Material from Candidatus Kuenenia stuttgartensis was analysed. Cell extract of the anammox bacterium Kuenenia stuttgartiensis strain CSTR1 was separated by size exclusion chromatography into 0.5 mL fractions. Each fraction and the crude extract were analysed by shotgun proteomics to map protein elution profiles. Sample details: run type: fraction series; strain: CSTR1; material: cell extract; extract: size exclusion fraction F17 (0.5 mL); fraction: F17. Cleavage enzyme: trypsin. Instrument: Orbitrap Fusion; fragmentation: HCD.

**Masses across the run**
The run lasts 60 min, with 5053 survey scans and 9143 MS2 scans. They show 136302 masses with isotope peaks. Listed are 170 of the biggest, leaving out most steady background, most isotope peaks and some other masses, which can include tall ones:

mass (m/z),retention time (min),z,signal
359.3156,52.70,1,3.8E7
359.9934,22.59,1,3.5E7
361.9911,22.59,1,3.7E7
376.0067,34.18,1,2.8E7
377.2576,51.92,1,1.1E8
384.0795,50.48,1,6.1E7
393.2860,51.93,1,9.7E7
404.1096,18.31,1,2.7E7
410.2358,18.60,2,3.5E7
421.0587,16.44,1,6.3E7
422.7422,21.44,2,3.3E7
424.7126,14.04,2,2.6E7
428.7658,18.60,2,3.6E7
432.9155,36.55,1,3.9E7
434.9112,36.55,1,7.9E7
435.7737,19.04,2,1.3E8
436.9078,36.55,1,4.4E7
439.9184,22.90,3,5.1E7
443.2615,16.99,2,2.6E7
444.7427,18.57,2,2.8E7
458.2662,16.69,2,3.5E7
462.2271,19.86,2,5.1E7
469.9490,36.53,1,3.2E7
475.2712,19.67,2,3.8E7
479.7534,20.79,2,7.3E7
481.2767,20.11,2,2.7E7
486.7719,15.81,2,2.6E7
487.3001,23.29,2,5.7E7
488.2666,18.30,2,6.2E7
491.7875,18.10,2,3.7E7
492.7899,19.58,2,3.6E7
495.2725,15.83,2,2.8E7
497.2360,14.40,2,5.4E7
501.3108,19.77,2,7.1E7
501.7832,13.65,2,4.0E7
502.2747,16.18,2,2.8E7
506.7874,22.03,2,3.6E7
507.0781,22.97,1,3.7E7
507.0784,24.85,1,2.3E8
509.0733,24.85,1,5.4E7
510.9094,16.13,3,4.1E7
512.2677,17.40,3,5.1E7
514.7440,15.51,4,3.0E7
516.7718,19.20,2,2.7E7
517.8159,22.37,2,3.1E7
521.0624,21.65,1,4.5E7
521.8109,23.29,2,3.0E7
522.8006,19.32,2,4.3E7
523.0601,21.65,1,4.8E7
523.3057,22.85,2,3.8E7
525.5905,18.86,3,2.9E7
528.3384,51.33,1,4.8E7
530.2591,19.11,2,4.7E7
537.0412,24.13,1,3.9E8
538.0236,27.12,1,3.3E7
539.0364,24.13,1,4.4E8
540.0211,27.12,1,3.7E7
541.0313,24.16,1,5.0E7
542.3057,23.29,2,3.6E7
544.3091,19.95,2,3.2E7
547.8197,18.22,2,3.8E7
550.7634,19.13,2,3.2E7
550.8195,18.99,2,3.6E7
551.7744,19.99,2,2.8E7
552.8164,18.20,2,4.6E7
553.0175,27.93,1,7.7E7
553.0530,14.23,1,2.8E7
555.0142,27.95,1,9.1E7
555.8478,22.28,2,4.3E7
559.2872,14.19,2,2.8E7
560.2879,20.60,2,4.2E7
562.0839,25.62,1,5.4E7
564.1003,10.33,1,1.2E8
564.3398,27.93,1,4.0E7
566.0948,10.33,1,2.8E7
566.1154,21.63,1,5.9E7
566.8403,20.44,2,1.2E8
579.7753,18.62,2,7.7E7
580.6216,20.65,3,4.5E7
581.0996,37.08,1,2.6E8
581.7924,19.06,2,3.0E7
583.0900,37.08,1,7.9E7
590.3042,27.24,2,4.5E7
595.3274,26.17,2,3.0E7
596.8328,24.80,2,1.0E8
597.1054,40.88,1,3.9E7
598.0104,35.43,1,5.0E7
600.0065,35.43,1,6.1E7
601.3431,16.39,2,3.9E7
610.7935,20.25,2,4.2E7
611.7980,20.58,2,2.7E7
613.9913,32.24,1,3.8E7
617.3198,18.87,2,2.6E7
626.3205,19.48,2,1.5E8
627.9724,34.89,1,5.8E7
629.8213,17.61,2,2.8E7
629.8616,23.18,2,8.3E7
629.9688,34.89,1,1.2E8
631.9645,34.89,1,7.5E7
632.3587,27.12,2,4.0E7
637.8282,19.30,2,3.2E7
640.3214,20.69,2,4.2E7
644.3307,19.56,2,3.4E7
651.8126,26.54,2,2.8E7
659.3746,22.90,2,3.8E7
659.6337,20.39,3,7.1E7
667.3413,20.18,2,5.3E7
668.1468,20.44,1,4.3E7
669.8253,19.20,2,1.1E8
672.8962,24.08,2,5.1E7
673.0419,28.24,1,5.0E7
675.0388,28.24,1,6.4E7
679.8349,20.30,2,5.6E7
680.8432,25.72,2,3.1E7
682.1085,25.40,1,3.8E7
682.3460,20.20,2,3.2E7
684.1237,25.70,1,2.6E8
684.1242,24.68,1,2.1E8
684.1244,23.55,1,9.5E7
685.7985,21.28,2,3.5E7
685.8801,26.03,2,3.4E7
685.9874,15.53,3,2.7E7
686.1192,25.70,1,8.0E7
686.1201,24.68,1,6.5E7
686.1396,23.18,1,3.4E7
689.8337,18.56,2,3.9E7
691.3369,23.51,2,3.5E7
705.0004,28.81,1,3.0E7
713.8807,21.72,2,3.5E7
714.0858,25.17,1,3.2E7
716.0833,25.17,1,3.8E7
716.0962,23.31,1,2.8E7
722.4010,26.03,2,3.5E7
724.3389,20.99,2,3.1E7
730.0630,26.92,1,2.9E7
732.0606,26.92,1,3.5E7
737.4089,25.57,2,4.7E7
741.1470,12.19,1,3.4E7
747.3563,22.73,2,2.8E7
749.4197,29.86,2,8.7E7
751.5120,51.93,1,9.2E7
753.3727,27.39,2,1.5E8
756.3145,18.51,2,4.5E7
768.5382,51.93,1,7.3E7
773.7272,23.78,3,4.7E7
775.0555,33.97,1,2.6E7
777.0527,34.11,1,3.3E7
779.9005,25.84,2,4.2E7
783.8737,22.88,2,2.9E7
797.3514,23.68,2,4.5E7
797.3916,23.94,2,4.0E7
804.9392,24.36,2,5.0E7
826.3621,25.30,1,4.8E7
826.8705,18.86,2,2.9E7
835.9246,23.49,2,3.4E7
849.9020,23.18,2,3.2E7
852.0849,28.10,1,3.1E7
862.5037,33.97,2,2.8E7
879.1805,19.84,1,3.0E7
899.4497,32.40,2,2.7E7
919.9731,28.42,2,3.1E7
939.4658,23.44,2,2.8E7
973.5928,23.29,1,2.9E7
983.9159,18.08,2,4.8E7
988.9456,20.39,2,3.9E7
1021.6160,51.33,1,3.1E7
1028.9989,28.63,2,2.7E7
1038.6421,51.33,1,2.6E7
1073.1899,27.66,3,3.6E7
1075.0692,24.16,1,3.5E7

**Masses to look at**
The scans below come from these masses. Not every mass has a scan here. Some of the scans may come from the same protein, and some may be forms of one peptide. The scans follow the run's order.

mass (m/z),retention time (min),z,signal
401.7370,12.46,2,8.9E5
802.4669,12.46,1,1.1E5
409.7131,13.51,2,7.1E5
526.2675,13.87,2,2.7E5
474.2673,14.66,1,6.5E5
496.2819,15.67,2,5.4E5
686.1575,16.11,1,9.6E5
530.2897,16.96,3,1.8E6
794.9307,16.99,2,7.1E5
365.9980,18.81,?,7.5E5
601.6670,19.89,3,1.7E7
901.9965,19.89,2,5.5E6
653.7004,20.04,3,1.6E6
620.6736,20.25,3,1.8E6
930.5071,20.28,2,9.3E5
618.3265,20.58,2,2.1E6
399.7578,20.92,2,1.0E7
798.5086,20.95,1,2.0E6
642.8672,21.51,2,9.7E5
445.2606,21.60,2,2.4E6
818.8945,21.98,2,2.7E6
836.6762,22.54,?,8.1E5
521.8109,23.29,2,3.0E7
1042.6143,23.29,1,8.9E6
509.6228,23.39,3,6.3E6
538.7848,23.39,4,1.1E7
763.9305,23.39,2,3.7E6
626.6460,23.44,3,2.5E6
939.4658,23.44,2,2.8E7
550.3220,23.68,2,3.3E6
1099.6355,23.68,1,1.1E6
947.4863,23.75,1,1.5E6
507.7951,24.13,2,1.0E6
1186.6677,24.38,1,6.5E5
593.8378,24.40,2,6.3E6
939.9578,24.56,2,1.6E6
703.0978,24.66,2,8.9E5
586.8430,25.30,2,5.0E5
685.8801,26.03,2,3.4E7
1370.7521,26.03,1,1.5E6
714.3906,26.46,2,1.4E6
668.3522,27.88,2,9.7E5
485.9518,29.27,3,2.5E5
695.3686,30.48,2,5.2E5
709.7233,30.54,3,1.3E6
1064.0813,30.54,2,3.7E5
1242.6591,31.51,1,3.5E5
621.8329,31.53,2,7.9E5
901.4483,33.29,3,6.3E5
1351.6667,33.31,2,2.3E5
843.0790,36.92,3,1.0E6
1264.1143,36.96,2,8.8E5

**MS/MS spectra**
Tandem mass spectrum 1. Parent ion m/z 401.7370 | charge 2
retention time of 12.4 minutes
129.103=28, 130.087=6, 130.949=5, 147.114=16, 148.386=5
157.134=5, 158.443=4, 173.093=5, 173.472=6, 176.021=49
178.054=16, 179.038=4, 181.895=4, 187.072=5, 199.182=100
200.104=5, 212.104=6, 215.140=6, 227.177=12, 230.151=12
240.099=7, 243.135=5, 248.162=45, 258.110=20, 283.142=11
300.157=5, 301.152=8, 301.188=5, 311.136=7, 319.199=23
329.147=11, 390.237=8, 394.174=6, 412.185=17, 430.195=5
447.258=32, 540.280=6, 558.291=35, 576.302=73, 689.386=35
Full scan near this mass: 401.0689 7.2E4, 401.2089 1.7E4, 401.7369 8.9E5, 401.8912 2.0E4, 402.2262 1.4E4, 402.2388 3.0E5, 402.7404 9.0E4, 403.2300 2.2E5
Explained peaks: 129.103 [y1-18], 130.087 [y1-17], 147.114 [y1], 173.093 [int AT], 187.072 [int EG], 199.182 [a2], 200.104 [int GAA], 215.140 [int IE-28], 227.177 [b2], 230.151 [y2-18], 240.099 [int EGA-18], 243.135 [int IE], 248.162 [y2], 258.110 [int EGA], 300.157 [int IEG], 301.152 [int GAAT], 301.188 [y3-18], 319.199 [y3], 329.147 [int EGAA], 390.237 [y4], 447.258 [y5], 558.291 [y6-18], 576.302 [y6], 689.386 [y7]
Putative peptide: IIEGAATK, 99%

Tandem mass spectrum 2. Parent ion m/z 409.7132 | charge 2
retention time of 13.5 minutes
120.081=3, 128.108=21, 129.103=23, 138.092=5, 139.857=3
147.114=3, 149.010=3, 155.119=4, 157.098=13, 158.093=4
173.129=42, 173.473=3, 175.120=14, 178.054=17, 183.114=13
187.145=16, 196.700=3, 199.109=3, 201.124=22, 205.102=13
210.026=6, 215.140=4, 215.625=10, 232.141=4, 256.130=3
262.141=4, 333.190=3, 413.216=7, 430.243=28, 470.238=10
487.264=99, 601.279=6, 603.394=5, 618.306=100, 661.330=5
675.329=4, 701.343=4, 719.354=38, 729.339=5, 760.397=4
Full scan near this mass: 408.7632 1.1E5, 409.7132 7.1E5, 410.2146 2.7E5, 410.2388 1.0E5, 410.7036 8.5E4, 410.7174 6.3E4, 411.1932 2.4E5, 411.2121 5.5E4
Explained peaks: 158.093 [y1-17], 173.129 [a2], 175.120 [y1], 183.114 [b2-18], 199.109 [int PT], 201.124 [b2], 215.625 [y4^2], 232.141 [y2], 256.130 [int GPT], 333.190 [y3], 413.216 [y4-17], 430.243 [y4], 470.238 [y5-17], 487.264 [y5], 601.279 [y6-17], 618.306 [y6], 701.343 [y7-18], 719.354 [y7]
Putative peptide: VTMGPTGR, 99%

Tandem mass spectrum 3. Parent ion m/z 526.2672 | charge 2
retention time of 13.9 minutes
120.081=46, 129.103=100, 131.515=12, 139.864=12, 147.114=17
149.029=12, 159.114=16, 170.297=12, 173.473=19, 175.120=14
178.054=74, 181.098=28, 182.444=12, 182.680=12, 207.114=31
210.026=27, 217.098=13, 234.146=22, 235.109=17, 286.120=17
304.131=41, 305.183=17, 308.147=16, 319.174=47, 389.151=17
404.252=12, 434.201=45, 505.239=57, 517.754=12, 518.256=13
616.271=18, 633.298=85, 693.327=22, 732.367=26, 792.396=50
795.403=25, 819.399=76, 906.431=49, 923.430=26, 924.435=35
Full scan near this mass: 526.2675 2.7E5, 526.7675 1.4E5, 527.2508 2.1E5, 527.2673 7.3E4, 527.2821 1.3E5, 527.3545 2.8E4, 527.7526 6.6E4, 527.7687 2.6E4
Explained peaks: 129.103 [y1-18], 147.114 [y1], 234.146 [y2], 305.183 [y3], 404.252 [y4], 517.754 [p-17^2], 518.256 [p-17^2 M+1], 693.327 [y6], 792.396 [y7], 923.430 [y8]
Putative peptide: KMVC[Carbamidomethyl]EVASK, 90%

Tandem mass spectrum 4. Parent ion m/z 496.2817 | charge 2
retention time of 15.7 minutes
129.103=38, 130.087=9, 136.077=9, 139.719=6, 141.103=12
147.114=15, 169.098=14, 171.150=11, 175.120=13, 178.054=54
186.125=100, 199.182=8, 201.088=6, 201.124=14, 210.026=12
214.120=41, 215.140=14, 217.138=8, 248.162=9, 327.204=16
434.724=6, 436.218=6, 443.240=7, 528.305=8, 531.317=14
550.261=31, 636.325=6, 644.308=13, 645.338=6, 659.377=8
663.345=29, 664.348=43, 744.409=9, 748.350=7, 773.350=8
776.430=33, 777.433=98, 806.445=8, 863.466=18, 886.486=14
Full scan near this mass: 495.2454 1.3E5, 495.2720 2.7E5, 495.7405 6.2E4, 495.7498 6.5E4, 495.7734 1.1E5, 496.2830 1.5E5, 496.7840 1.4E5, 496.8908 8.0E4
Explained peaks: 129.103 [y1-18], 130.087 [y1-17], 147.114 [y1], 169.098 [b2-17], 186.125 [b2], 248.162 [y2], 443.240 [b5-18], 531.317 [y5], 645.338 [b7], 659.377 [y7], 744.409 [b8], 806.445 [y8], 863.466 [y9]
Putative peptide: KGFGAPSVTK, 99%

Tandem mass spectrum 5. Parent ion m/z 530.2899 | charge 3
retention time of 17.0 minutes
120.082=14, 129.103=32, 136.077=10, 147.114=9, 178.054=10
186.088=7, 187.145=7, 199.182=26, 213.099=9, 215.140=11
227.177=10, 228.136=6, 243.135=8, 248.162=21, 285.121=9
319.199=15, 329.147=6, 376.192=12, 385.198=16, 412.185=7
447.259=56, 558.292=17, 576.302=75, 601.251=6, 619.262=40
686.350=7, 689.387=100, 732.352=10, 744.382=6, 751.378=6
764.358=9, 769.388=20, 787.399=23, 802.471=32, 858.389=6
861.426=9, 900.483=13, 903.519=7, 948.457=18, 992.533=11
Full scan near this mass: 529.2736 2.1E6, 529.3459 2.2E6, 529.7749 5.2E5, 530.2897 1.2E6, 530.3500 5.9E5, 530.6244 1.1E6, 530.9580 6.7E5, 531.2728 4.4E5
Against scan 1, the neutral mass is about 786.39 Da heavier. The peaks in common include that scan's y1, y2, y3, y5, y6 and y7.
Explained peaks: 129.103 [y1-18], 147.114 [y1], 187.145 [int TI-28], 199.182 [int II-28], 215.140 [int TI], 227.177 [int II], 228.136 [b2], 243.135 [int IE], 248.162 [y2], 319.199 [y3], 329.147 [int EGAA], 385.198 [b7-18^2], 447.259 [y5], 558.292 [y6-18], 576.302 [y6], 686.350 [b6], 689.387 [y7], 769.388 [b7-18], 787.399 [b7], 802.471 [y8], 900.483 [b8], 903.519 [y9]
Putative peptide: INKDNTTIIEGAATK, 99%

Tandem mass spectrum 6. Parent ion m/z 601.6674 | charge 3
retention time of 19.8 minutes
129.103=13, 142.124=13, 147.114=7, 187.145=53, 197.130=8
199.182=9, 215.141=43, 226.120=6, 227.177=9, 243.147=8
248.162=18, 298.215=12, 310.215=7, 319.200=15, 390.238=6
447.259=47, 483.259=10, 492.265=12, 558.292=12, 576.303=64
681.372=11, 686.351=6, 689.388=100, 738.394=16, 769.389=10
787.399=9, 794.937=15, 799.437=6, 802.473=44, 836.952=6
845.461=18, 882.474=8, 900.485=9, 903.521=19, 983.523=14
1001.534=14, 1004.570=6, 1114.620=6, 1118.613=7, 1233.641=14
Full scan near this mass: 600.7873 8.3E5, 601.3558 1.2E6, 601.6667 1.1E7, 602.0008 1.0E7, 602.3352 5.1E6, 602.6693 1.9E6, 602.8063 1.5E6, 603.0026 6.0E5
Against scan 5, the neutral mass is about 214.13 Da heavier. Shared peaks include scan 5's y1, y2, y3, y5, y6, y7, y8 and y9. Moved by the same mass: that scan's b6 to 900.485 (b8 here), b7 to 1001.534 (b9 here), b8 to 1114.620 (b10 here).
Explained peaks: 129.103 [y1-18], 147.114 [y1], 187.145 [a2], 197.130 [b2-18], 199.182 [int II-28], 215.141 [b2], 227.177 [int II], 243.147 [int NK], 248.162 [y2], 310.215 [b3-18], 319.200 [y3], 390.238 [y4], 447.259 [y5], 492.265 [b9-18^2], 558.292 [y6-18], 576.303 [y6], 681.372 [y13^2], 689.388 [y7], 738.394 [y14^2], 794.937 [y15^2], 799.437 [b7], 802.473 [y8], 836.952 [y16-17^2], 845.461 [y16^2], 882.474 [b8-18], 900.485 [b8], 903.521 [y9], 983.523 [b9-18], 1001.534 [b9], 1004.570 [y10], 1114.620 [b10], 1118.613 [y11], 1233.641 [y12]
Putative peptide: ITINKDNTTIIEGAATK, 99%

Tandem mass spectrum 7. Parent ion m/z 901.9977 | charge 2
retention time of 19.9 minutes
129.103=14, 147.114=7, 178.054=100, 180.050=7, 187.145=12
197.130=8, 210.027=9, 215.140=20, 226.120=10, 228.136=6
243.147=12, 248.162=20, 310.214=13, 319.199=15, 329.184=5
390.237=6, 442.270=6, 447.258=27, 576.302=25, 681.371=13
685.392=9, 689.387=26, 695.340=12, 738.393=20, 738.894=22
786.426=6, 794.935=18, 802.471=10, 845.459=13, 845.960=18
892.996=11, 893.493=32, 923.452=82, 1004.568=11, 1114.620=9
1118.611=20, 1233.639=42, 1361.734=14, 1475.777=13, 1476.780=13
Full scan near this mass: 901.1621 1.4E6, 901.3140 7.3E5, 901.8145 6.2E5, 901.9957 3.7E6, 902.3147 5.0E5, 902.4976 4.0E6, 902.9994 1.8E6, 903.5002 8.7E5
The same neutral mass as scan 6, in a different charge state and at about the same time. Recurring here: scan 6's y8, y10, y11, y12, y13^2, y14^2, y15^2 and y16^2.
Explained peaks: 129.103 [y1-18], 147.114 [y1], 187.145 [a2], 197.130 [b2-18], 215.140 [b2], 228.136 [int IN], 243.147 [int NK], 248.162 [y2], 310.214 [b3-18], 319.199 [y3], 329.184 [int TIN], 390.237 [y4], 442.270 [b4], 447.258 [y5], 576.302 [y6], 681.371 [y13^2], 685.392 [b6], 689.387 [y7], 738.393 [y14^2], 738.894 [y14^2 M+1], 786.426 [y15-17^2], 794.935 [y15^2], 802.471 [y8], 845.459 [y16^2], 845.960 [y16^2 M+1], 892.996 [p-18^2], 893.493 [p-17^2], 1004.568 [y10], 1114.620 [b10], 1118.611 [y11], 1233.639 [y12], 1361.734 [y13], 1475.777 [y14], 1476.780 [y14 M+1]
Putative peptide: ITINKDNTTIIEGAATK, 99%

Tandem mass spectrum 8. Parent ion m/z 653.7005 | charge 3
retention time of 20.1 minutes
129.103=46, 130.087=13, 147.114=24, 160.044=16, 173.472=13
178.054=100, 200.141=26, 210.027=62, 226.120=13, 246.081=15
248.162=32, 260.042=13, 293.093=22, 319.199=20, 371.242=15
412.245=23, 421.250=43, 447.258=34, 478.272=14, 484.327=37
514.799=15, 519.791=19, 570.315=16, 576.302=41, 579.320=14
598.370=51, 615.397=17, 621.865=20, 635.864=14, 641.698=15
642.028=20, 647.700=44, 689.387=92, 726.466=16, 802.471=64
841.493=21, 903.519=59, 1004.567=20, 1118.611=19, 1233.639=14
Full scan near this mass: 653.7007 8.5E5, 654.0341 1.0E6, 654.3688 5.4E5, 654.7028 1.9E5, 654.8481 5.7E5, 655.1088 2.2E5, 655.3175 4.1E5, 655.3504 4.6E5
Against scan 7, this peptide measures about 156.10 Da heavier. The peaks in common include scan 7's y3, y5, y6, y7, y8, y10, y11 and y12. Moved by the same mass: that scan's b2 to 371.242 (b3 here), b4 to 598.370 (b5 here), b6 to 841.493 (b7 here).
Explained peaks: 129.103 [y1-18], 130.087 [y1-17], 147.114 [y1], 248.162 [y2], 319.199 [y3], 371.242 [b3], 412.245 [b7-18^2], 421.250 [b7^2], 447.258 [y5], 478.272 [b8^2], 484.327 [b4], 519.791 [b9-18^2], 570.315 [b10-18^2], 576.302 [y6], 579.320 [b10^2], 598.370 [b5], 635.864 [b11^2], 647.700 [p-18^3], 689.387 [y7], 726.466 [b6], 802.471 [y8], 841.493 [b7], 903.519 [y9], 1004.567 [y10], 1118.611 [y11], 1233.639 [y12]
Putative peptide: RITINKDNTTIIEGAATK, 99%

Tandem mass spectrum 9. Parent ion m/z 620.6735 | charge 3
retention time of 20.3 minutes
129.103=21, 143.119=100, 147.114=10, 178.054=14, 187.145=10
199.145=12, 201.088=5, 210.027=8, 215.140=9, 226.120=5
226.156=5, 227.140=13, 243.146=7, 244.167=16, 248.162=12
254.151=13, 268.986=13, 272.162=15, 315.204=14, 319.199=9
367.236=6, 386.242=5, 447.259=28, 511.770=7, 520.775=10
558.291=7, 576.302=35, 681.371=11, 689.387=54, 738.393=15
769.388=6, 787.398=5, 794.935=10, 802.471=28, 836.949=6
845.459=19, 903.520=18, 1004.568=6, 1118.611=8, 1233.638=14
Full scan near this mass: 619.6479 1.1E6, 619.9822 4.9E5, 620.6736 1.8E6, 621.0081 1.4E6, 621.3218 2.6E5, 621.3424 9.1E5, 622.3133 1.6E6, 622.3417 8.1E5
Relative to scan 7, the neutral mass is about 57.02 Da heavier. The peaks in common include that scan's y8, y10, y11, y12, y13^2, y14^2, y15^2 and y16^2. Moved by the same mass: that scan's b2 to 272.162.
Explained peaks: 129.103 [y1-18], 143.119 [a1], 147.114 [y1], 187.145 [int TI-28], 215.140 [int TI], 243.146 [int NK], 244.167 [a2], 248.162 [y2], 254.151 [b2-18], 272.162 [b2], 319.199 [y3], 367.236 [b3-18], 447.259 [y5], 520.775 [b9-18^2], 558.291 [y6-18], 576.302 [y6], 681.371 [y13^2], 689.387 [y7], 738.393 [y14^2], 794.935 [y15^2], 802.471 [y8], 836.949 [y16-17^2], 845.459 [y16^2], 903.520 [y9], 1004.568 [y10], 1118.611 [y11], 1233.638 [y12]
Putative peptide: [Carbamidomethyl]-ITINKDNTTIIEGAATK, 85%

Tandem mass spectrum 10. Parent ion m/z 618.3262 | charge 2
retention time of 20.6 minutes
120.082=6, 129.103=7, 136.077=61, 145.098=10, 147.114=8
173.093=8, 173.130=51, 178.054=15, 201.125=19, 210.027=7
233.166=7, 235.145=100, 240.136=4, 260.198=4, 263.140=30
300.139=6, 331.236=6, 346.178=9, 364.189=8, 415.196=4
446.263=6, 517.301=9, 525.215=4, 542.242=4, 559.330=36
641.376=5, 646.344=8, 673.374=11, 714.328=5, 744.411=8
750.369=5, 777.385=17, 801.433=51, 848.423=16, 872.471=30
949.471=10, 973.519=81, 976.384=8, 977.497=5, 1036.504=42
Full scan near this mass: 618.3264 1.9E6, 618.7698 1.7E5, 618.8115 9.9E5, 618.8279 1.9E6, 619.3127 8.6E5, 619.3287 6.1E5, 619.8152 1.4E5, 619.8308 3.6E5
Explained peaks: 129.103 [y1-18], 136.077 [imm(Y)], 145.098 [int TA-28], 147.114 [y1], 173.093 [int TA], 173.130 [int VT-28], 201.125 [int VT], 235.145 [a2], 260.198 [y2], 263.140 [b2], 300.139 [int PMA], 331.236 [y3], 346.178 [b3-18], 364.189 [b3], 559.330 [y5], 673.374 [y6], 744.411 [y7], 801.433 [y8], 872.471 [y9], 973.519 [y10]
Putative peptide: YVTAGANPMALK, 99%

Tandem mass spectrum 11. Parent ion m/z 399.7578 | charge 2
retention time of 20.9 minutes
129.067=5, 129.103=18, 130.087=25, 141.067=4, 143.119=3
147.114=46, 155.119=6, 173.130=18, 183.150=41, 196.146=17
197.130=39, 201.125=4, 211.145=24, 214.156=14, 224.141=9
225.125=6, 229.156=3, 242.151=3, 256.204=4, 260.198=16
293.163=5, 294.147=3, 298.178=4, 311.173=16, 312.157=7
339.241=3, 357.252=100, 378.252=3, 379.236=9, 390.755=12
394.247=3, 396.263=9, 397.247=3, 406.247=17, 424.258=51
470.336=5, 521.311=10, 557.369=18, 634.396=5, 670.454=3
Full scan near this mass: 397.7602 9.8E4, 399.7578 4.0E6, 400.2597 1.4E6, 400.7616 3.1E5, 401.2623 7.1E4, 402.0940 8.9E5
Explained peaks: 129.103 [y1-18], 130.087 [y1-17], 147.114 [y1], 173.130 [int LS-28], 183.150 [int IP-28], 201.125 [int LS], 211.145 [int IP], 214.156 [a2], 224.141 [b2-18], 225.125 [b2-17], 242.151 [b2], 260.198 [y2], 298.178 [int SIP], 311.173 [b3-18], 312.157 [b3-17], 339.241 [y3-18], 357.252 [y3], 390.755 [p-18^2], 424.258 [b4-18], 470.336 [y4], 521.311 [b5-18], 557.369 [y5], 634.396 [b6-18], 670.454 [y6]
Putative peptide: QLSIPIK, 99%

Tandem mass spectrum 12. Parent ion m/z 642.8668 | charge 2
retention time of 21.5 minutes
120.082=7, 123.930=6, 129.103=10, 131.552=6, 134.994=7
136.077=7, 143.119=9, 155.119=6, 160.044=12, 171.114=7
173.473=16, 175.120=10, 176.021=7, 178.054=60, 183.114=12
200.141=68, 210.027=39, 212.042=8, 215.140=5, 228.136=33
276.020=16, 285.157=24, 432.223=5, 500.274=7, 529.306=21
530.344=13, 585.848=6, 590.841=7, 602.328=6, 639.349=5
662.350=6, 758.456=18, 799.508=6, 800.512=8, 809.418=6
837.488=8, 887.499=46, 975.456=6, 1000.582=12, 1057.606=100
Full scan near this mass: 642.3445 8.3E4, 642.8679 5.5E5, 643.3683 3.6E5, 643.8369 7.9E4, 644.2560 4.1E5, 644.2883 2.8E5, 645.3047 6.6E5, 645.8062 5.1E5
Explained peaks: 143.119 [int IG-28], 171.114 [int IG], 175.120 [y1], 200.141 [a2], 228.136 [b2], 285.157 [b3], 529.306 [y10^2], 530.344 [y5], 585.848 [y11^2], 758.456 [y7], 887.499 [y8], 1000.582 [y9], 1057.606 [y10]
Putative peptide: NIGIEDLGVAKR, 99%

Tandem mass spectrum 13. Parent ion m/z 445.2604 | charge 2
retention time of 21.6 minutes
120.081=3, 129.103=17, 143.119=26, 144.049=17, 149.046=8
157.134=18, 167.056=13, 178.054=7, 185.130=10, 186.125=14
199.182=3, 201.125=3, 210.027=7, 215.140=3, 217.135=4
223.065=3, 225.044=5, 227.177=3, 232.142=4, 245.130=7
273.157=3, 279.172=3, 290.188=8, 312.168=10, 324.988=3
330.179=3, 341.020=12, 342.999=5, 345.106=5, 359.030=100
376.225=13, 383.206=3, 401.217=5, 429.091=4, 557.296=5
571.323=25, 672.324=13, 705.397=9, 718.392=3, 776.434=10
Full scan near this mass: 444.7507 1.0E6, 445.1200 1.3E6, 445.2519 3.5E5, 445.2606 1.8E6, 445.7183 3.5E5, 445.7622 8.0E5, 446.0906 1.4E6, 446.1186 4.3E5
Explained peaks: 120.081 [imm(F)], 157.134 [a2], 185.130 [b2], 279.172 [y2], 376.225 [y3], 705.397 [y7], 776.434 [y8]
Putative peptide: IAGSGKPFL, 70%

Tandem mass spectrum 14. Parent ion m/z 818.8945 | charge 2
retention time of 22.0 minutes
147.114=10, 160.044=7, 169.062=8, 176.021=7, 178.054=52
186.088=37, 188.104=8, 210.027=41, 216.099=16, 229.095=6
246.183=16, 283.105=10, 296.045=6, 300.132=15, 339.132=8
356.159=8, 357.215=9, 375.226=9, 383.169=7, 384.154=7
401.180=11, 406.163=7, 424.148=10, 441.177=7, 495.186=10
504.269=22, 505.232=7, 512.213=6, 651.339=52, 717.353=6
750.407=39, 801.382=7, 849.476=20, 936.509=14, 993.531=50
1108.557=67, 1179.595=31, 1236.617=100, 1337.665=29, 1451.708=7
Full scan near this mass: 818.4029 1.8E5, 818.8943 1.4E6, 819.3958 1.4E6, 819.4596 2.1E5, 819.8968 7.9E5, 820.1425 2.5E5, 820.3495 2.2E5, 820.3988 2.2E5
Explained peaks: 147.114 [y1], 169.062 [b2-17], 186.088 [b2], 188.104 [int NT-28], 216.099 [int NT], 229.095 [int NN], 246.183 [y2], 283.105 [b3-17], 300.132 [b3], 357.215 [y3-18], 375.226 [y3], 383.169 [b4-18], 384.154 [b4-17], 401.180 [b4], 406.163 [int FEE], 441.177 [b5-17], 504.269 [y4], 505.232 [int VFEE], 512.213 [b6-17], 651.339 [y5], 717.353 [y14-18^2], 750.407 [y6], 849.476 [y7], 936.509 [y8], 993.531 [y9], 1108.557 [y10], 1179.595 [y11], 1236.617 [y12], 1337.665 [y13], 1451.708 [y14]
Putative peptide: ANNTGADGSVVFEEVK, 99%

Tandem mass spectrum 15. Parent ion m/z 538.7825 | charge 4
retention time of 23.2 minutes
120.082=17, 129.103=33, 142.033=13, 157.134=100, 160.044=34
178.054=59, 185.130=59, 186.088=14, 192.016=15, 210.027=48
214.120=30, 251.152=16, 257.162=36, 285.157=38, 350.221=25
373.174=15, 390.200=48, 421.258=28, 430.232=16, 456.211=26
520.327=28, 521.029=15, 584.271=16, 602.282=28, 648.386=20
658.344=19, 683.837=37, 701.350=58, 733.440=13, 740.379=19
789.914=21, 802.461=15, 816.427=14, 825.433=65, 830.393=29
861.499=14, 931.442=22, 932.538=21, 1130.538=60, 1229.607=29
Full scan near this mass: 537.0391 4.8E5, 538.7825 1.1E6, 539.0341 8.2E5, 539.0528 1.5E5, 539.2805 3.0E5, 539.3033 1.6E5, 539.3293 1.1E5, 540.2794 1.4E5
Explained peaks: none made
Putative peptide: unknown

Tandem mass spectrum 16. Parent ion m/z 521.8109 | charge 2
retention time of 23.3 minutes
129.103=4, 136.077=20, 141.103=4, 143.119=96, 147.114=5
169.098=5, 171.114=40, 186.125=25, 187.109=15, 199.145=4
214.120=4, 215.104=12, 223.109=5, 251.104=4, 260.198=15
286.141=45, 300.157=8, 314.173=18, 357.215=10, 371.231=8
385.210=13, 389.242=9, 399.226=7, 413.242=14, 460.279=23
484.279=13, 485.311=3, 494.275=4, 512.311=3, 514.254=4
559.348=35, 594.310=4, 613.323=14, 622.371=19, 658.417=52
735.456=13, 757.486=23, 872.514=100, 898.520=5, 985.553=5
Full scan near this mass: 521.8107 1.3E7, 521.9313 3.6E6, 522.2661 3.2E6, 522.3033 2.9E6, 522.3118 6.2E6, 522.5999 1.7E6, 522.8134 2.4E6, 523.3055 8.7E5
Explained peaks: 129.103 [y1-18], 143.119 [a2], 147.114 [y1], 171.114 [b2], 187.109 [int VD-28], 199.145 [int VV], 215.104 [int VD], 260.198 [y2], 286.141 [b3], 300.157 [int VAE], 314.173 [int VDV], 357.215 [a4], 371.231 [y3-18], 385.210 [b4], 389.242 [y3], 399.226 [int VVAE], 413.242 [int VDVV], 460.279 [y4], 484.279 [b5], 559.348 [y5], 658.417 [y6], 757.486 [y7], 872.514 [y8]
Putative peptide: AVDVVVAELK, 99%

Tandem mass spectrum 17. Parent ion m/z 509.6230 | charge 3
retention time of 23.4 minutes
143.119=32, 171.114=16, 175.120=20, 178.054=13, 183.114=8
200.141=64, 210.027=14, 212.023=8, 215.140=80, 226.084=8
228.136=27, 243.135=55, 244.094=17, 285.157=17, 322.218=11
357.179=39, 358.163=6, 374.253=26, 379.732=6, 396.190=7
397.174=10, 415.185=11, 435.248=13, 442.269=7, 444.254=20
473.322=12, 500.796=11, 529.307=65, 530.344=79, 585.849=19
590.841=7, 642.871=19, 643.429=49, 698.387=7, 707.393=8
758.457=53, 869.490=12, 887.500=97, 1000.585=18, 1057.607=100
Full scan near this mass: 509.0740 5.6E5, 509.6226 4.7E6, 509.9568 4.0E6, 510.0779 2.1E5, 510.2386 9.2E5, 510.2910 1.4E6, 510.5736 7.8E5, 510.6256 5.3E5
Compared with scan 12, the neutral mass is about 242.13 Da heavier. The peaks in common include scan 12's y1, y5, y7, y8, y9, y10, y10^2 and y11^2.
Explained peaks: 143.119 [int IG-28], 171.114 [int IG], 175.120 [y1], 200.141 [int AK], 215.140 [a2], 226.084 [int EN-18], 228.136 [int NI], 243.135 [b2], 244.094 [int EN], 285.157 [int NIG], 322.218 [y6^2], 357.179 [b3], 358.163 [int IED], 374.253 [y3], 379.732 [y7^2], 415.185 [int GIED], 435.248 [y8-18^2], 444.254 [y8^2], 473.322 [y4], 500.796 [y9^2], 529.307 [y10^2], 530.344 [y5], 585.849 [y11^2], 642.871 [y12^2], 643.429 [y6], 698.387 [y13-18^2], 707.393 [y13^2], 758.457 [y7], 869.490 [y8-18], 887.500 [y8], 1000.585 [y9], 1057.607 [y10]
Putative peptide: LENIGIEDLGVAKR, 99%

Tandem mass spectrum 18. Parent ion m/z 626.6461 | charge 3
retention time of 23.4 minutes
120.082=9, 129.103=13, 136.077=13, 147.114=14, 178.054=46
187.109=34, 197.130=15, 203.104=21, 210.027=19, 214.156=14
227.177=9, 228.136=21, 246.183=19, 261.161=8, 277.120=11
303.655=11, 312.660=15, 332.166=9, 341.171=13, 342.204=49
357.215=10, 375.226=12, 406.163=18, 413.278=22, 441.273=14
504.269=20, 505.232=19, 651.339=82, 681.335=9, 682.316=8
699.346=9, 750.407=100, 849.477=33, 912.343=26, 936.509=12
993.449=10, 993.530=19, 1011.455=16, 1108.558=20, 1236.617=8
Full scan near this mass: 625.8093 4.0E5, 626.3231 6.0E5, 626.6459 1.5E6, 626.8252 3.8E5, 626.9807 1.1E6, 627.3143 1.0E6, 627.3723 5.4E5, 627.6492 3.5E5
Against scan 14, the neutral mass is about 241.14 Da heavier. Recurring here: scan 14's y4, y5, y6, y7, y8, y9, y10 and y12.
Explained peaks: 120.082 [imm(F)], 129.103 [y1-18], 147.114 [y1], 187.109 [int SV], 214.156 [a2], 246.183 [y2], 277.120 [int FE], 357.215 [y3-18], 375.226 [y3], 406.163 [int FEE], 504.269 [y4], 505.232 [int VFEE], 651.339 [y5], 681.335 [b7-18], 682.316 [b7-17], 699.346 [b7], 750.407 [y6], 849.477 [y7], 936.509 [y8], 993.530 [y9], 1011.455 [b11-18], 1108.558 [y10], 1236.617 [y12]
Putative peptide: QIANNTGADGSVVFEEVK, 99%

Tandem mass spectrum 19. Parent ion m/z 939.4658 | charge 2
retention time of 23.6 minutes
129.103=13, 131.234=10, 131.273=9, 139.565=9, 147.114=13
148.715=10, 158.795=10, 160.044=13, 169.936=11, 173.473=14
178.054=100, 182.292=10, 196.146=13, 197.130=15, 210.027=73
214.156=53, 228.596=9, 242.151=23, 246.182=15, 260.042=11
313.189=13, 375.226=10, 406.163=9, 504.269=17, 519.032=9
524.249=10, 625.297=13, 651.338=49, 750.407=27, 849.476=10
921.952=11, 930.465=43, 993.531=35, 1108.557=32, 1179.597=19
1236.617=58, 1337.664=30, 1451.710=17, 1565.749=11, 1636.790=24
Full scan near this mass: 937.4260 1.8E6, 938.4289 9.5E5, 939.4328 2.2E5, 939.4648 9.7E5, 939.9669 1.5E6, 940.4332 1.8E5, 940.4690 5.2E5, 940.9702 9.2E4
The same neutral mass as scan 18, in a different charge state and at about the same time. Shared peaks include that scan's y3, y4, y5, y6, y7, y9, y10 and y12.
Explained peaks: 129.103 [y1-18], 147.114 [y1], 214.156 [a2], 242.151 [b2], 246.182 [y2], 313.189 [b3], 375.226 [y3], 406.163 [int FEE], 504.269 [y4], 524.249 [b5-17], 625.297 [b6-17], 651.338 [y5], 750.407 [y6], 849.476 [y7], 930.465 [p-18^2], 993.531 [y9], 1108.557 [y10], 1179.597 [y11], 1236.617 [y12], 1337.664 [y13], 1451.710 [y14], 1565.749 [y15], 1636.790 [y16]
Putative peptide: QIANNTGADGSVVFEEVK, 99%

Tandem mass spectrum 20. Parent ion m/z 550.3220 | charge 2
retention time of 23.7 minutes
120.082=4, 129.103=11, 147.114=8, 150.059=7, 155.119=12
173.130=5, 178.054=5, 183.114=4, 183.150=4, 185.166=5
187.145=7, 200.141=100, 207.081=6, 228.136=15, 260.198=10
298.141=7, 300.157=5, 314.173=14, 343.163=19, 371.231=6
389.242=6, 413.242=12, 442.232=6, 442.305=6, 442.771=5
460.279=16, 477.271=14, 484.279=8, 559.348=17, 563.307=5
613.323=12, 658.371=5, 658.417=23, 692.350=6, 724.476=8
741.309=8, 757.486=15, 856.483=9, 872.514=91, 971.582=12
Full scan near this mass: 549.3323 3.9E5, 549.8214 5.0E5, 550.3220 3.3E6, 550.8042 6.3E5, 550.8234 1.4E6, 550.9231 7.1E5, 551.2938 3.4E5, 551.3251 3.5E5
Against scan 16, this peptide measures about 57.02 Da heavier. Recurring here: that scan's y1, y2, y3, y4, y5, y6, y7 and y8. Shifted by that mass: that scan's b2 to 228.136, b3 to 343.163, b4 to 442.232.
Explained peaks: 129.103 [y1-18], 147.114 [y1], 200.141 [a2], 228.136 [b2], 260.198 [y2], 300.157 [int VAE], 314.173 [int VDV], 343.163 [b3], 371.231 [y3-18], 389.242 [y3], 413.242 [int VDVV], 442.232 [b4], 460.279 [y4], 559.348 [y5], 658.417 [y6], 757.486 [y7], 872.514 [y8], 971.582 [y9]
Putative peptide: [Carbamidomethyl]-AVDVVVAELK, 85%

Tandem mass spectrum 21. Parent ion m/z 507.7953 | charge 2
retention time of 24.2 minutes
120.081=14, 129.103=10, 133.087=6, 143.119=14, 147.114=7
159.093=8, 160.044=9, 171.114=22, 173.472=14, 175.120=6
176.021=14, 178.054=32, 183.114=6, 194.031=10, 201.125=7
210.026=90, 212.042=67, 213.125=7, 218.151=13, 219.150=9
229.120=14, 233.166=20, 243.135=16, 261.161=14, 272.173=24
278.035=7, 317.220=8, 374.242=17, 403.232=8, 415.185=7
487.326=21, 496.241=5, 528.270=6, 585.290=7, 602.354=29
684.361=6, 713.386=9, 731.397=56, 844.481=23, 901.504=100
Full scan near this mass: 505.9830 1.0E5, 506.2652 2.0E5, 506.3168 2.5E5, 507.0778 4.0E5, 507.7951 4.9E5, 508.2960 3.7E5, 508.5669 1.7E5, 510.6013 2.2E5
Explained peaks: 129.103 [y1-18], 143.119 [a2], 147.114 [y1], 171.114 [b2], 201.125 [y2-17], 218.151 [y2], 229.120 [int DL], 243.135 [int IE], 317.220 [y3], 374.242 [y4], 415.185 [int GIED], 487.326 [y5], 528.270 [b5], 602.354 [y6], 713.386 [y7-18], 731.397 [y7], 844.481 [y8], 901.504 [y9]
Putative peptide: IGIEDLGVAK, 99%

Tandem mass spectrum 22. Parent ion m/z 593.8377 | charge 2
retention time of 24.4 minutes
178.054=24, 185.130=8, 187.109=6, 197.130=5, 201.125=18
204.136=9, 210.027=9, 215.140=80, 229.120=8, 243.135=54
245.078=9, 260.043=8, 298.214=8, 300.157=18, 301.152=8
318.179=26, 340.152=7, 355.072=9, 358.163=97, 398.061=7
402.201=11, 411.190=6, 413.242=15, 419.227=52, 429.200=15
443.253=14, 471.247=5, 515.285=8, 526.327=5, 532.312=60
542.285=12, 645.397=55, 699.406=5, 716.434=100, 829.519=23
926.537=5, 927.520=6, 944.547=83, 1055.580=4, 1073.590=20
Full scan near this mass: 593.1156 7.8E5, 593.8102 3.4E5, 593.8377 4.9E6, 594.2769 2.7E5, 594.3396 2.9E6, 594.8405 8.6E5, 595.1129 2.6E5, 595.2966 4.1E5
Explained peaks: 185.130 [int IA], 187.109 [y2-17], 201.125 [int DI-28], 204.136 [y2], 215.140 [a2], 229.120 [int DI], 243.135 [b2], 245.078 [int ED], 298.214 [int IAI], 300.157 [int DIA], 301.152 [y3-17], 318.179 [y3], 340.152 [b3-18], 358.163 [b3], 402.201 [y4-17], 413.242 [int DIAI], 419.227 [y4], 429.200 [int EDIA], 443.253 [a4], 471.247 [b4], 515.285 [y5-17], 532.312 [y5], 542.285 [b5], 645.397 [y6], 699.406 [y7-17], 716.434 [y7], 829.519 [y8], 926.537 [y9-18], 927.520 [y9-17], 944.547 [y9], 1055.580 [y10-18], 1073.590 [y10]
Putative peptide: LEDIAILTNGK, 99%

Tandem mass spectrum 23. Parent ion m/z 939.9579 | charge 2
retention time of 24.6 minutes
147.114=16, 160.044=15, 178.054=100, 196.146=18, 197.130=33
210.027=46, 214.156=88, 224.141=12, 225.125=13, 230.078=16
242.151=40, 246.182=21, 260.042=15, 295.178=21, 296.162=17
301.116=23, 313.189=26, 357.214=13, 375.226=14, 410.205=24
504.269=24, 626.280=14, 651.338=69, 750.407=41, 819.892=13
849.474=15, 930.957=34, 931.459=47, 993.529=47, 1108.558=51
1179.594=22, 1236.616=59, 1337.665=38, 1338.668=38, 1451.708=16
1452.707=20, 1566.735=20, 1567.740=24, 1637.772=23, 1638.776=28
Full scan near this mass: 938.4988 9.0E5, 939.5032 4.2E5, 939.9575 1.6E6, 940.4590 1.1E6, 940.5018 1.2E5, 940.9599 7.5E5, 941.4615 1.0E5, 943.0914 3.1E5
Against scan 19, the neutral mass is about 0.98 Da heavier. Recurring here: that scan's y6, y7, y9, y10, y11, y12, y13 and y14. Shifted by that mass: scan 19's y15 to 1566.735, y16 to 1637.772.
Explained peaks: 147.114 [y1], 214.156 [a2], 224.141 [b2-18], 225.125 [b2-17], 230.078 [int N[Deamidated]N], 242.151 [b2], 246.182 [y2], 295.178 [b3-18], 296.162 [b3-17], 301.116 [int AN[Deamidated]N], 313.189 [b3], 357.214 [y3-18], 375.226 [y3], 410.205 [b4-18], 504.269 [y4], 626.280 [b6-17], 651.338 [y5], 750.407 [y6], 849.474 [y7], 930.957 [p-18^2], 931.459 [p-18^2 M+1], 993.529 [y9], 1108.558 [y10], 1179.594 [y11], 1236.616 [y12], 1337.665 [y13], 1338.668 [y13 M+1], 1451.708 [y14], 1452.707 [y14 M+1], 1566.735 [y15], 1567.740 [y15 M+1], 1637.772 [y16], 1638.776 [y16 M+1]
Putative peptide: QIAN[Deamidated]NTGADGSVVFEEVK, 50% / QIANN[Deamidated]TGADGSVVFEEVK, 45%

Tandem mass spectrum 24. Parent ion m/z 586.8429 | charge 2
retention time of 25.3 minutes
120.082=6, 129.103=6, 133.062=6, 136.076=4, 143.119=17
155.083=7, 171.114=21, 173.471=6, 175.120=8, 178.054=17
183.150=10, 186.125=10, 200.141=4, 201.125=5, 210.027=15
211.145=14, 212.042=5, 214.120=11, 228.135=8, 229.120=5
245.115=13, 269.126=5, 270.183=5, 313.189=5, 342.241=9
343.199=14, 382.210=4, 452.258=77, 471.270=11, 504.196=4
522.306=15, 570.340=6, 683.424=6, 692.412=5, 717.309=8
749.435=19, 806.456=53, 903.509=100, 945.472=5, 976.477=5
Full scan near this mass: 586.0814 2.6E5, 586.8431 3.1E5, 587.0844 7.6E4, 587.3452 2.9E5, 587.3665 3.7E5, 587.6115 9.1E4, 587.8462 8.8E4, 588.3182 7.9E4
Explained peaks: 136.076 [imm(Y)], 143.119 [a2], 155.083 [int PG], 171.114 [b2], 175.120 [y1], 228.135 [int GGI], 269.126 [int PGGG], 270.183 [b3], 382.210 [int PGGGI], 452.258 [y9^2], 522.306 [y4], 692.412 [y6], 749.435 [y7], 806.456 [y8], 903.509 [y9]
Putative peptide: GIVPGGGIAYIR, 99%

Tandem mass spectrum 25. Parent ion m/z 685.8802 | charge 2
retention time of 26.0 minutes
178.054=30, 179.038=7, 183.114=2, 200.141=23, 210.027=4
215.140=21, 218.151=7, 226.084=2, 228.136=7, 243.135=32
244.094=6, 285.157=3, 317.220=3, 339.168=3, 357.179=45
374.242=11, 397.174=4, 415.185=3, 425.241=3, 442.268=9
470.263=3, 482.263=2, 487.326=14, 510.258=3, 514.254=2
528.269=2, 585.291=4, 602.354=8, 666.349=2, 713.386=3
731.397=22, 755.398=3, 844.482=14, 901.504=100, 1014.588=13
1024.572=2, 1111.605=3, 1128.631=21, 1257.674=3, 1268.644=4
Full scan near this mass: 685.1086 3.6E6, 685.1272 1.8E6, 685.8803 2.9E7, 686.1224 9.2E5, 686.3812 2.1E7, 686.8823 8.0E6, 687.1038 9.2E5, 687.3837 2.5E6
Against scan 17, the neutral mass is about 156.10 Da lighter. Recurring here: scan 17's b2 and b3. Moved by the same mass: that scan's y3 to 218.151 (y2 here), y4 to 317.220 (y3 here), y5 to 374.242 (y4 here), y6 to 487.326 (y5 here), y7 to 602.354 (y6 here).
Explained peaks: 200.141 [y2-18], 215.140 [a2], 218.151 [y2], 226.084 [int EN-18], 228.136 [int NI], 243.135 [b2], 244.094 [int EN], 285.157 [int NIG], 317.220 [y3], 339.168 [b3-18], 357.179 [b3], 374.242 [y4], 415.185 [int GIED], 442.268 [a4], 470.263 [b4], 487.326 [y5], 510.258 [b5-17], 602.354 [y6], 713.386 [y7-18], 731.397 [y7], 844.482 [y8], 901.504 [y9], 1014.588 [y10], 1111.605 [y11-17], 1128.631 [y11], 1257.674 [y12]
Putative peptide: LENIGIEDLGVAK, 99%

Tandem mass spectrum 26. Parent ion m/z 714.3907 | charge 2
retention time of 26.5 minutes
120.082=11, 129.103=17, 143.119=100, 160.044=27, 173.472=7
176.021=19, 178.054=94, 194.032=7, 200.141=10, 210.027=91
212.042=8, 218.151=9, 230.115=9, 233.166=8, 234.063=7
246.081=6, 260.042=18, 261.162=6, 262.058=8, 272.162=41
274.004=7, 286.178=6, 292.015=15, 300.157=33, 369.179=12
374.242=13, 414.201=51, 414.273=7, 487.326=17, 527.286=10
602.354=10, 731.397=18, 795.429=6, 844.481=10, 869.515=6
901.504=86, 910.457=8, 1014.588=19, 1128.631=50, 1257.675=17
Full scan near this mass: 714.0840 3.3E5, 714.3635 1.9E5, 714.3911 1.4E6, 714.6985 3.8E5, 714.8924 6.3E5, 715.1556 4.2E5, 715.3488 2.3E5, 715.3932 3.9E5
Against scan 25, the neutral mass is about 57.02 Da heavier. Recurring here: that scan's y5, y6, y7, y8, y9, y10, y11 and y12. Moved by the same mass: scan 25's b2 to 300.157, b3 to 414.201, b4 to 527.286.
Explained peaks: 129.103 [y1-18], 143.119 [a1], 200.141 [y2-18], 218.151 [y2], 272.162 [a2], 300.157 [b2], 374.242 [y4], 414.201 [b3], 487.326 [y5], 527.286 [b4], 602.354 [y6], 731.397 [y7], 844.481 [y8], 901.504 [y9], 1014.588 [y10], 1128.631 [y11], 1257.675 [y12]
Putative peptide: [Carbamidomethyl]-LENIGIEDLGVAK, 80%

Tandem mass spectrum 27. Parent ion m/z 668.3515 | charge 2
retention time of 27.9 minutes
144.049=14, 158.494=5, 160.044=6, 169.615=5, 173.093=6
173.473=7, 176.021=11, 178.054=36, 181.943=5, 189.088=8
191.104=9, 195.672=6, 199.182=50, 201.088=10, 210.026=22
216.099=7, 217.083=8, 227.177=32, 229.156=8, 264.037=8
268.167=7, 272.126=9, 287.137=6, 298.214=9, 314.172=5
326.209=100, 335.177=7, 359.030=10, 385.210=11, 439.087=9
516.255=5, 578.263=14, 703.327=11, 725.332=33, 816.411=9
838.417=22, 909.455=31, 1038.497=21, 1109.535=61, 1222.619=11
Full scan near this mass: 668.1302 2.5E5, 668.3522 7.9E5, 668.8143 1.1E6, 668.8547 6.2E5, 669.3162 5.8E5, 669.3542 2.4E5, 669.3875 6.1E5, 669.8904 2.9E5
Explained peaks: 173.093 [int AE-28], 199.182 [a2], 201.088 [int AE], 227.177 [b2], 272.126 [int AEA], 298.214 [b3], 314.172 [int LAE], 335.177 [y3], 385.210 [int LAEA], 578.263 [y5], 725.332 [y6], 838.417 [y7], 909.455 [y8], 1038.497 [y9], 1109.535 [y10], 1222.619 [y11]
Putative peptide: ILAEAIFNEGMK, 99%

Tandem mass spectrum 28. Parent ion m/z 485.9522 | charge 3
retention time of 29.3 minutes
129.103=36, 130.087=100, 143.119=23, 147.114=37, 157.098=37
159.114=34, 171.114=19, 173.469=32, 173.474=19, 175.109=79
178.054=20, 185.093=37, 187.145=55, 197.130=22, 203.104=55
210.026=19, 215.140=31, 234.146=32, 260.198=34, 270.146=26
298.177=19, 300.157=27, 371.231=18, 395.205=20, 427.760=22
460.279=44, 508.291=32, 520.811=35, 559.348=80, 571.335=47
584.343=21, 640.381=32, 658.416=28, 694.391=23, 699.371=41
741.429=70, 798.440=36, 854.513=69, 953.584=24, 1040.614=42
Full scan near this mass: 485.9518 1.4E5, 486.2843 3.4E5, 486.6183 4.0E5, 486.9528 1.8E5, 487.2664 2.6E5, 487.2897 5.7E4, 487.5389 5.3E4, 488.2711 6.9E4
Relative to scan 20, the neutral mass is about 356.21 Da heavier. Shared peaks include that scan's y1, y2, y4, y5 and y6. Moved by the same mass: that scan's b2 to 584.343 (b6 here), b3 to 699.371 (b7 here), b4 to 798.440 (b8 here).
Explained peaks: 129.103 [y1-18], 130.087 [y1-17], 143.119 [a2], 147.114 [y1], 171.114 [b2], 260.198 [y2], 300.157 [int VAE], 371.231 [y3-18], 460.279 [y4], 559.348 [y5], 584.343 [b6], 658.416 [y6], 699.371 [b7], 798.440 [b8]
Putative peptide: GIDKAVDVVVAELK, 99%

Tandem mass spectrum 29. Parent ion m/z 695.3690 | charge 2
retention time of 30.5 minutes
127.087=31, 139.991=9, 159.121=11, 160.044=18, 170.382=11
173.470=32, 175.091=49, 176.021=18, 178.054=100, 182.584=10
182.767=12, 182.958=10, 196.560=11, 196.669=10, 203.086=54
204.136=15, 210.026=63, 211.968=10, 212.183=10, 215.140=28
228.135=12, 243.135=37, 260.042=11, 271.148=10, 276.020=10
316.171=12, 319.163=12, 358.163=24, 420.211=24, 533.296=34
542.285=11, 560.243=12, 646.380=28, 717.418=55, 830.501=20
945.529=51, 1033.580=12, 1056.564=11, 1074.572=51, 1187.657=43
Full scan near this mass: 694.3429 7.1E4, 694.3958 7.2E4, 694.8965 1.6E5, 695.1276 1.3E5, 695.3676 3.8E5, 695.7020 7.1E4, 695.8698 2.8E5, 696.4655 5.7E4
Explained peaks: 175.091 [a2], 203.086 [b2], 204.136 [y2], 215.140 [int LT], 243.135 [int LE], 316.171 [b3], 319.163 [y3], 358.163 [int LED], 420.211 [y4], 533.296 [y5], 560.243 [b5], 646.380 [y6], 717.418 [y7], 830.501 [y8], 945.529 [y9], 1056.564 [y10-18], 1074.572 [y10], 1187.657 [y11]
Putative peptide: AMLEDIAILTN[Deamidated]GK, 99%

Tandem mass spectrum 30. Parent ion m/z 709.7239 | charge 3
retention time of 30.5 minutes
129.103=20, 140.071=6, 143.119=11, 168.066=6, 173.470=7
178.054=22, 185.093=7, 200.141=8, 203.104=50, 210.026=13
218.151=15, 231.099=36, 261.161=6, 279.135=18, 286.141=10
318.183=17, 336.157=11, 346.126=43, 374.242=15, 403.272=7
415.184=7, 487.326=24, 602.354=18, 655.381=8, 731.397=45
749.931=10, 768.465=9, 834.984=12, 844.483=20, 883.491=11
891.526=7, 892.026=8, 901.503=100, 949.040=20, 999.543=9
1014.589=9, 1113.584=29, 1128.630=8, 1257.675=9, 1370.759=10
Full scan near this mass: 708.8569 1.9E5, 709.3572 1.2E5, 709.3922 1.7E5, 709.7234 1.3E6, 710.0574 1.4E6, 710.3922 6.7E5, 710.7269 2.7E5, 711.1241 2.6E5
Against scan 25, the neutral mass is about 756.40 Da heavier. Recurring here: that scan's y5, y6, y7, y8, y9, y10, y11 and y12. Moved by the same mass: that scan's b2 to 999.543 (b9 here), b3 to 1113.584 (b10 here).
Explained peaks: 129.103 [y1-18], 200.141 [y2-18], 203.104 [a2], 218.151 [y2], 231.099 [b2], 286.141 [int DLG], 346.126 [b3], 374.242 [y4], 415.184 [int EDLG], 487.326 [y5], 602.354 [y6], 731.397 [y7], 749.931 [y14^2], 834.984 [y16^2], 844.483 [y8], 883.491 [y9-18], 891.526 [y17^2], 892.026 [y17^2 M+1], 901.503 [y9], 949.040 [y18^2], 999.543 [b9], 1014.589 [y10], 1113.584 [b10], 1128.630 [y11], 1257.675 [y12], 1370.759 [y13]
Putative peptide: TEDLGLKLENIGIEDLGVAK, 99%

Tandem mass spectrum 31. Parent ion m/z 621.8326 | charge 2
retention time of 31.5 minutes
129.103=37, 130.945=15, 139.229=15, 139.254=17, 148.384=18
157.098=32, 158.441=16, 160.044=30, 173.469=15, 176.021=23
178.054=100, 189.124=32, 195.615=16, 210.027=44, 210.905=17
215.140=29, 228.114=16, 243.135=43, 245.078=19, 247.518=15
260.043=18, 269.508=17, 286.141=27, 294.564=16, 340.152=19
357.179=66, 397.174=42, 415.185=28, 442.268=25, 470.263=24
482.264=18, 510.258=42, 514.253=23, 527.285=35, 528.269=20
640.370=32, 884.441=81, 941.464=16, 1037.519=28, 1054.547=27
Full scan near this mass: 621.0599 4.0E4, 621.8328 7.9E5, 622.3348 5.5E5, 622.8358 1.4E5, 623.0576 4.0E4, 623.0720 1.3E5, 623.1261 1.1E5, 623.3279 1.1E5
Compared with scan 25, the neutral mass is about 128.10 Da lighter. Shared peaks include scan 25's b2, b3 and b4. Shifted by that mass: that scan's y3 to 189.124 (y2 here).
Explained peaks: 189.124 [y2], 215.140 [a2], 243.135 [b2], 286.141 [int DLG], 340.152 [b3-17], 357.179 [b3], 415.185 [int GIED], 442.268 [a4], 470.263 [b4], 510.258 [b5-17], 527.285 [b5], 640.370 [b6], 884.441 [b8], 1037.519 [b10-17], 1054.547 [b10]
Putative peptide: LENIGIEDLGVA, 99%

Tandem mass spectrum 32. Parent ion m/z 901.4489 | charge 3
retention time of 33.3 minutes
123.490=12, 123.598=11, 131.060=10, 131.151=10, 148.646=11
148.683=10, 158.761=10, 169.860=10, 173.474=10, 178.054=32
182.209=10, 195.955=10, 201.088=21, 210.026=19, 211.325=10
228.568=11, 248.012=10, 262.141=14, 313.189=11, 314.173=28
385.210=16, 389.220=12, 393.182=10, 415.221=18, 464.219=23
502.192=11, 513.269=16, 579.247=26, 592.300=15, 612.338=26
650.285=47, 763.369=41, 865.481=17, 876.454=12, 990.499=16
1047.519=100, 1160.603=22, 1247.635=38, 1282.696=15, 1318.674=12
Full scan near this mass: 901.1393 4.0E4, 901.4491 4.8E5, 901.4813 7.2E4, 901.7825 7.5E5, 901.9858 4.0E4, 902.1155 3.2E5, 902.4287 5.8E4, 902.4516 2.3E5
Explained peaks: 201.088 [b2], 262.141 [y2], 313.189 [int IAQ], 314.173 [b3], 385.210 [b4], 393.182 [y3], 464.219 [y4], 513.269 [b5], 579.247 [y5], 612.338 [b6], 650.285 [y6], 763.369 [y7], 865.481 [b9-18], 876.454 [y8], 990.499 [y9], 1047.519 [y10], 1160.603 [y11], 1247.635 [y12], 1318.674 [y13]
Putative peptide: AEIAQVGTISANNDASIGNLLADAMDK, 99%

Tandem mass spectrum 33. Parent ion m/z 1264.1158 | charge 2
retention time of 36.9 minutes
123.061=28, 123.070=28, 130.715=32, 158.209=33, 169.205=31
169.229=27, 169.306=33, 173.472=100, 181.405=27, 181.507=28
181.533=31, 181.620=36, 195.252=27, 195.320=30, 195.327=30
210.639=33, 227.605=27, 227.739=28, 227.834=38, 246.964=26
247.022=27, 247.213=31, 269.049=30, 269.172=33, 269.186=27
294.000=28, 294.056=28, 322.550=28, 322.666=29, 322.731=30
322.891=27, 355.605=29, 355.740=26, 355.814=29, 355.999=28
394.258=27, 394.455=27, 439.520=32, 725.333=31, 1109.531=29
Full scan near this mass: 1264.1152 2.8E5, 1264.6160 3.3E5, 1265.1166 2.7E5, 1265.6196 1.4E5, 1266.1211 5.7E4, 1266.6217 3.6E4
Explained peaks: 725.333 [y6], 1109.531 [y10]
Putative peptide: TSDIAGDGTTTATILAEAIFNEGMK, 60%

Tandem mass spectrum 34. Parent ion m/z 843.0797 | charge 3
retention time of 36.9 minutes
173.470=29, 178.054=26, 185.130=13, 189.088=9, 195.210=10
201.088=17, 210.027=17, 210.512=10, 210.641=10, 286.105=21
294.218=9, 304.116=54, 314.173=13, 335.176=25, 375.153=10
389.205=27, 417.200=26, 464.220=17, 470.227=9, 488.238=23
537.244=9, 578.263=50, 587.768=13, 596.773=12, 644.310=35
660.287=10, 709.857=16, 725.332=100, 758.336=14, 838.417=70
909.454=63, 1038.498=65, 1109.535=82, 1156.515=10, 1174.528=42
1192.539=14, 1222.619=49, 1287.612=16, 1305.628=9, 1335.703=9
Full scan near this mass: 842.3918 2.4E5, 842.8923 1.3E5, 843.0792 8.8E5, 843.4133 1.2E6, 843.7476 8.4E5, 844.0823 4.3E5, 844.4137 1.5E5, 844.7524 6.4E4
Relative to scan 27, this peptide measures about 1191.53 Da heavier. The peaks in common include scan 27's y3, y5, y6, y7, y8, y9, y10 and y11.
Explained peaks: 185.130 [int IA], 189.088 [b2], 201.088 [int AE], 286.105 [b3-18], 304.116 [b3], 314.173 [int LAE], 335.176 [y3], 375.153 [int DGTT], 389.205 [a4], 417.200 [b4], 464.220 [y4], 470.227 [b5-18], 488.238 [b5], 578.263 [y5], 660.287 [b7], 725.332 [y6], 838.417 [y7], 909.454 [y8], 1038.498 [y9], 1109.535 [y10], 1174.528 [b13-18], 1192.539 [b13], 1222.619 [y11], 1287.612 [b14-18], 1305.628 [b14], 1335.703 [y12]
Putative peptide: TSDIAGDGTTTATILAEAIFNEGMK, 99%

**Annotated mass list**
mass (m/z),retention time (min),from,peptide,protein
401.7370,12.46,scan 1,IIEGAATK,groEL
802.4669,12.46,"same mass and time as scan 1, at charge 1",IIEGAATK,groEL
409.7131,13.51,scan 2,VTMGPTGR,groEL
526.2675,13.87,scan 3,KMVC[Carbamidomethyl]EVASK,groEL
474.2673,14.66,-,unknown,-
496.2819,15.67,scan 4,KGFGAPSVTK,groEL
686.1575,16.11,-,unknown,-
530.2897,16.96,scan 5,INKDNTTIIEGAATK,groEL
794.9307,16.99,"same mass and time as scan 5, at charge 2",INKDNTTIIEGAATK,groEL
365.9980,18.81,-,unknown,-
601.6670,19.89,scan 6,ITINKDNTTIIEGAATK,groEL
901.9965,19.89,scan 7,ITINKDNTTIIEGAATK,groEL
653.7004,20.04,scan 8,RITINKDNTTIIEGAATK,groEL
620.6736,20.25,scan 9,[Carbamidomethyl]-ITINKDNTTIIEGAATK,groEL
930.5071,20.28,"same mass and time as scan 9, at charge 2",[Carbamidomethyl]-ITINKDNTTIIEGAATK,groEL
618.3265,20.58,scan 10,YVTAGANPMALK,groEL
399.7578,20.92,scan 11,QLSIPIK,groEL
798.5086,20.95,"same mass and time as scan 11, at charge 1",QLSIPIK,groEL
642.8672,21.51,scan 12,NIGIEDLGVAKR,groEL
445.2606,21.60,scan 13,IAGSGKPFL (uncertain),"groEL, if the peptide is right"
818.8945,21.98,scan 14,ANNTGADGSVVFEEVK,groEL
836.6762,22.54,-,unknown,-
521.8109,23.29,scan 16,AVDVVVAELK,groEL
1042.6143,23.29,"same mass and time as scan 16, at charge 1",AVDVVVAELK,groEL
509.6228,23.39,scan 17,LENIGIEDLGVAKR,groEL
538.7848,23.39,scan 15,unknown,-
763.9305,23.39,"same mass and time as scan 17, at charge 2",LENIGIEDLGVAKR,groEL
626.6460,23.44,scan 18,QIANNTGADGSVVFEEVK,groEL
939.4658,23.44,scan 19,QIANNTGADGSVVFEEVK,groEL
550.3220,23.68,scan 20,[Carbamidomethyl]-AVDVVVAELK,groEL
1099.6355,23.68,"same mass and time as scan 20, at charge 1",[Carbamidomethyl]-AVDVVVAELK,groEL
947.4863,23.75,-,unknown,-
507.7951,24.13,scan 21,IGIEDLGVAK,groEL
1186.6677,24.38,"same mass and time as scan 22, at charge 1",LEDIAILTNGK,groEL
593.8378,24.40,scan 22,LEDIAILTNGK,groEL
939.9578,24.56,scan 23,QIAN[Deamidated]NTGADGSVVFEEVK (site uncertain),groEL
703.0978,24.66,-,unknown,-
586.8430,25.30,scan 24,GIVPGGGIAYIR,groEL
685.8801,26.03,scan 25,LENIGIEDLGVAK,groEL
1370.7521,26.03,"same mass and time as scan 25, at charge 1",LENIGIEDLGVAK,groEL
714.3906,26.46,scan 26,[Carbamidomethyl]-LENIGIEDLGVAK (uncertain),"groEL, if the peptide is right"
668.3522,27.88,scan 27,ILAEAIFNEGMK,groEL
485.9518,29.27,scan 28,GIDKAVDVVVAELK,groEL
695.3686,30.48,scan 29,AMLEDIAILTN[Deamidated]GK,groEL
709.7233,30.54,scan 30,TEDLGLKLENIGIEDLGVAK,groEL
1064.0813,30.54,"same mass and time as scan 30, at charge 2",TEDLGLKLENIGIEDLGVAK,groEL
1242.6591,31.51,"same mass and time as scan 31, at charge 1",LENIGIEDLGVA,groEL
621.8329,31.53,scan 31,LENIGIEDLGVA,groEL
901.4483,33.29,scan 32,AEIAQVGTISANNDASIGNLLADAMDK,groEL
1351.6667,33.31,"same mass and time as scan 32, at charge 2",AEIAQVGTISANNDASIGNLLADAMDK,groEL
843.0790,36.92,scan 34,TSDIAGDGTTTATILAEAIFNEGMK,groEL
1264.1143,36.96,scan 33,TSDIAGDGTTTATILAEAIFNEGMK (uncertain),"groEL, if the peptide is right"

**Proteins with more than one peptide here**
- Scans 1, 2, 3, 4, 5, 6, 7, 8, 9, 10, 11, 12, 14, 16, 17, 18, 19, 20, 21, 22, 23, 24, 25, 27, 28, 29, 30, 31, 32 and 34: 25 peptides of Chaperonin GroEL (groEL, Q1PY41, Kuenenia stuttgartiensis). These scans cover residues 29-36, 42-51, 72-117, 119-139, 142-168, 287-299, 302-339, 410-421 and 454-471 of its 539 residues. Scans 13, 26 and 33 may belong here too.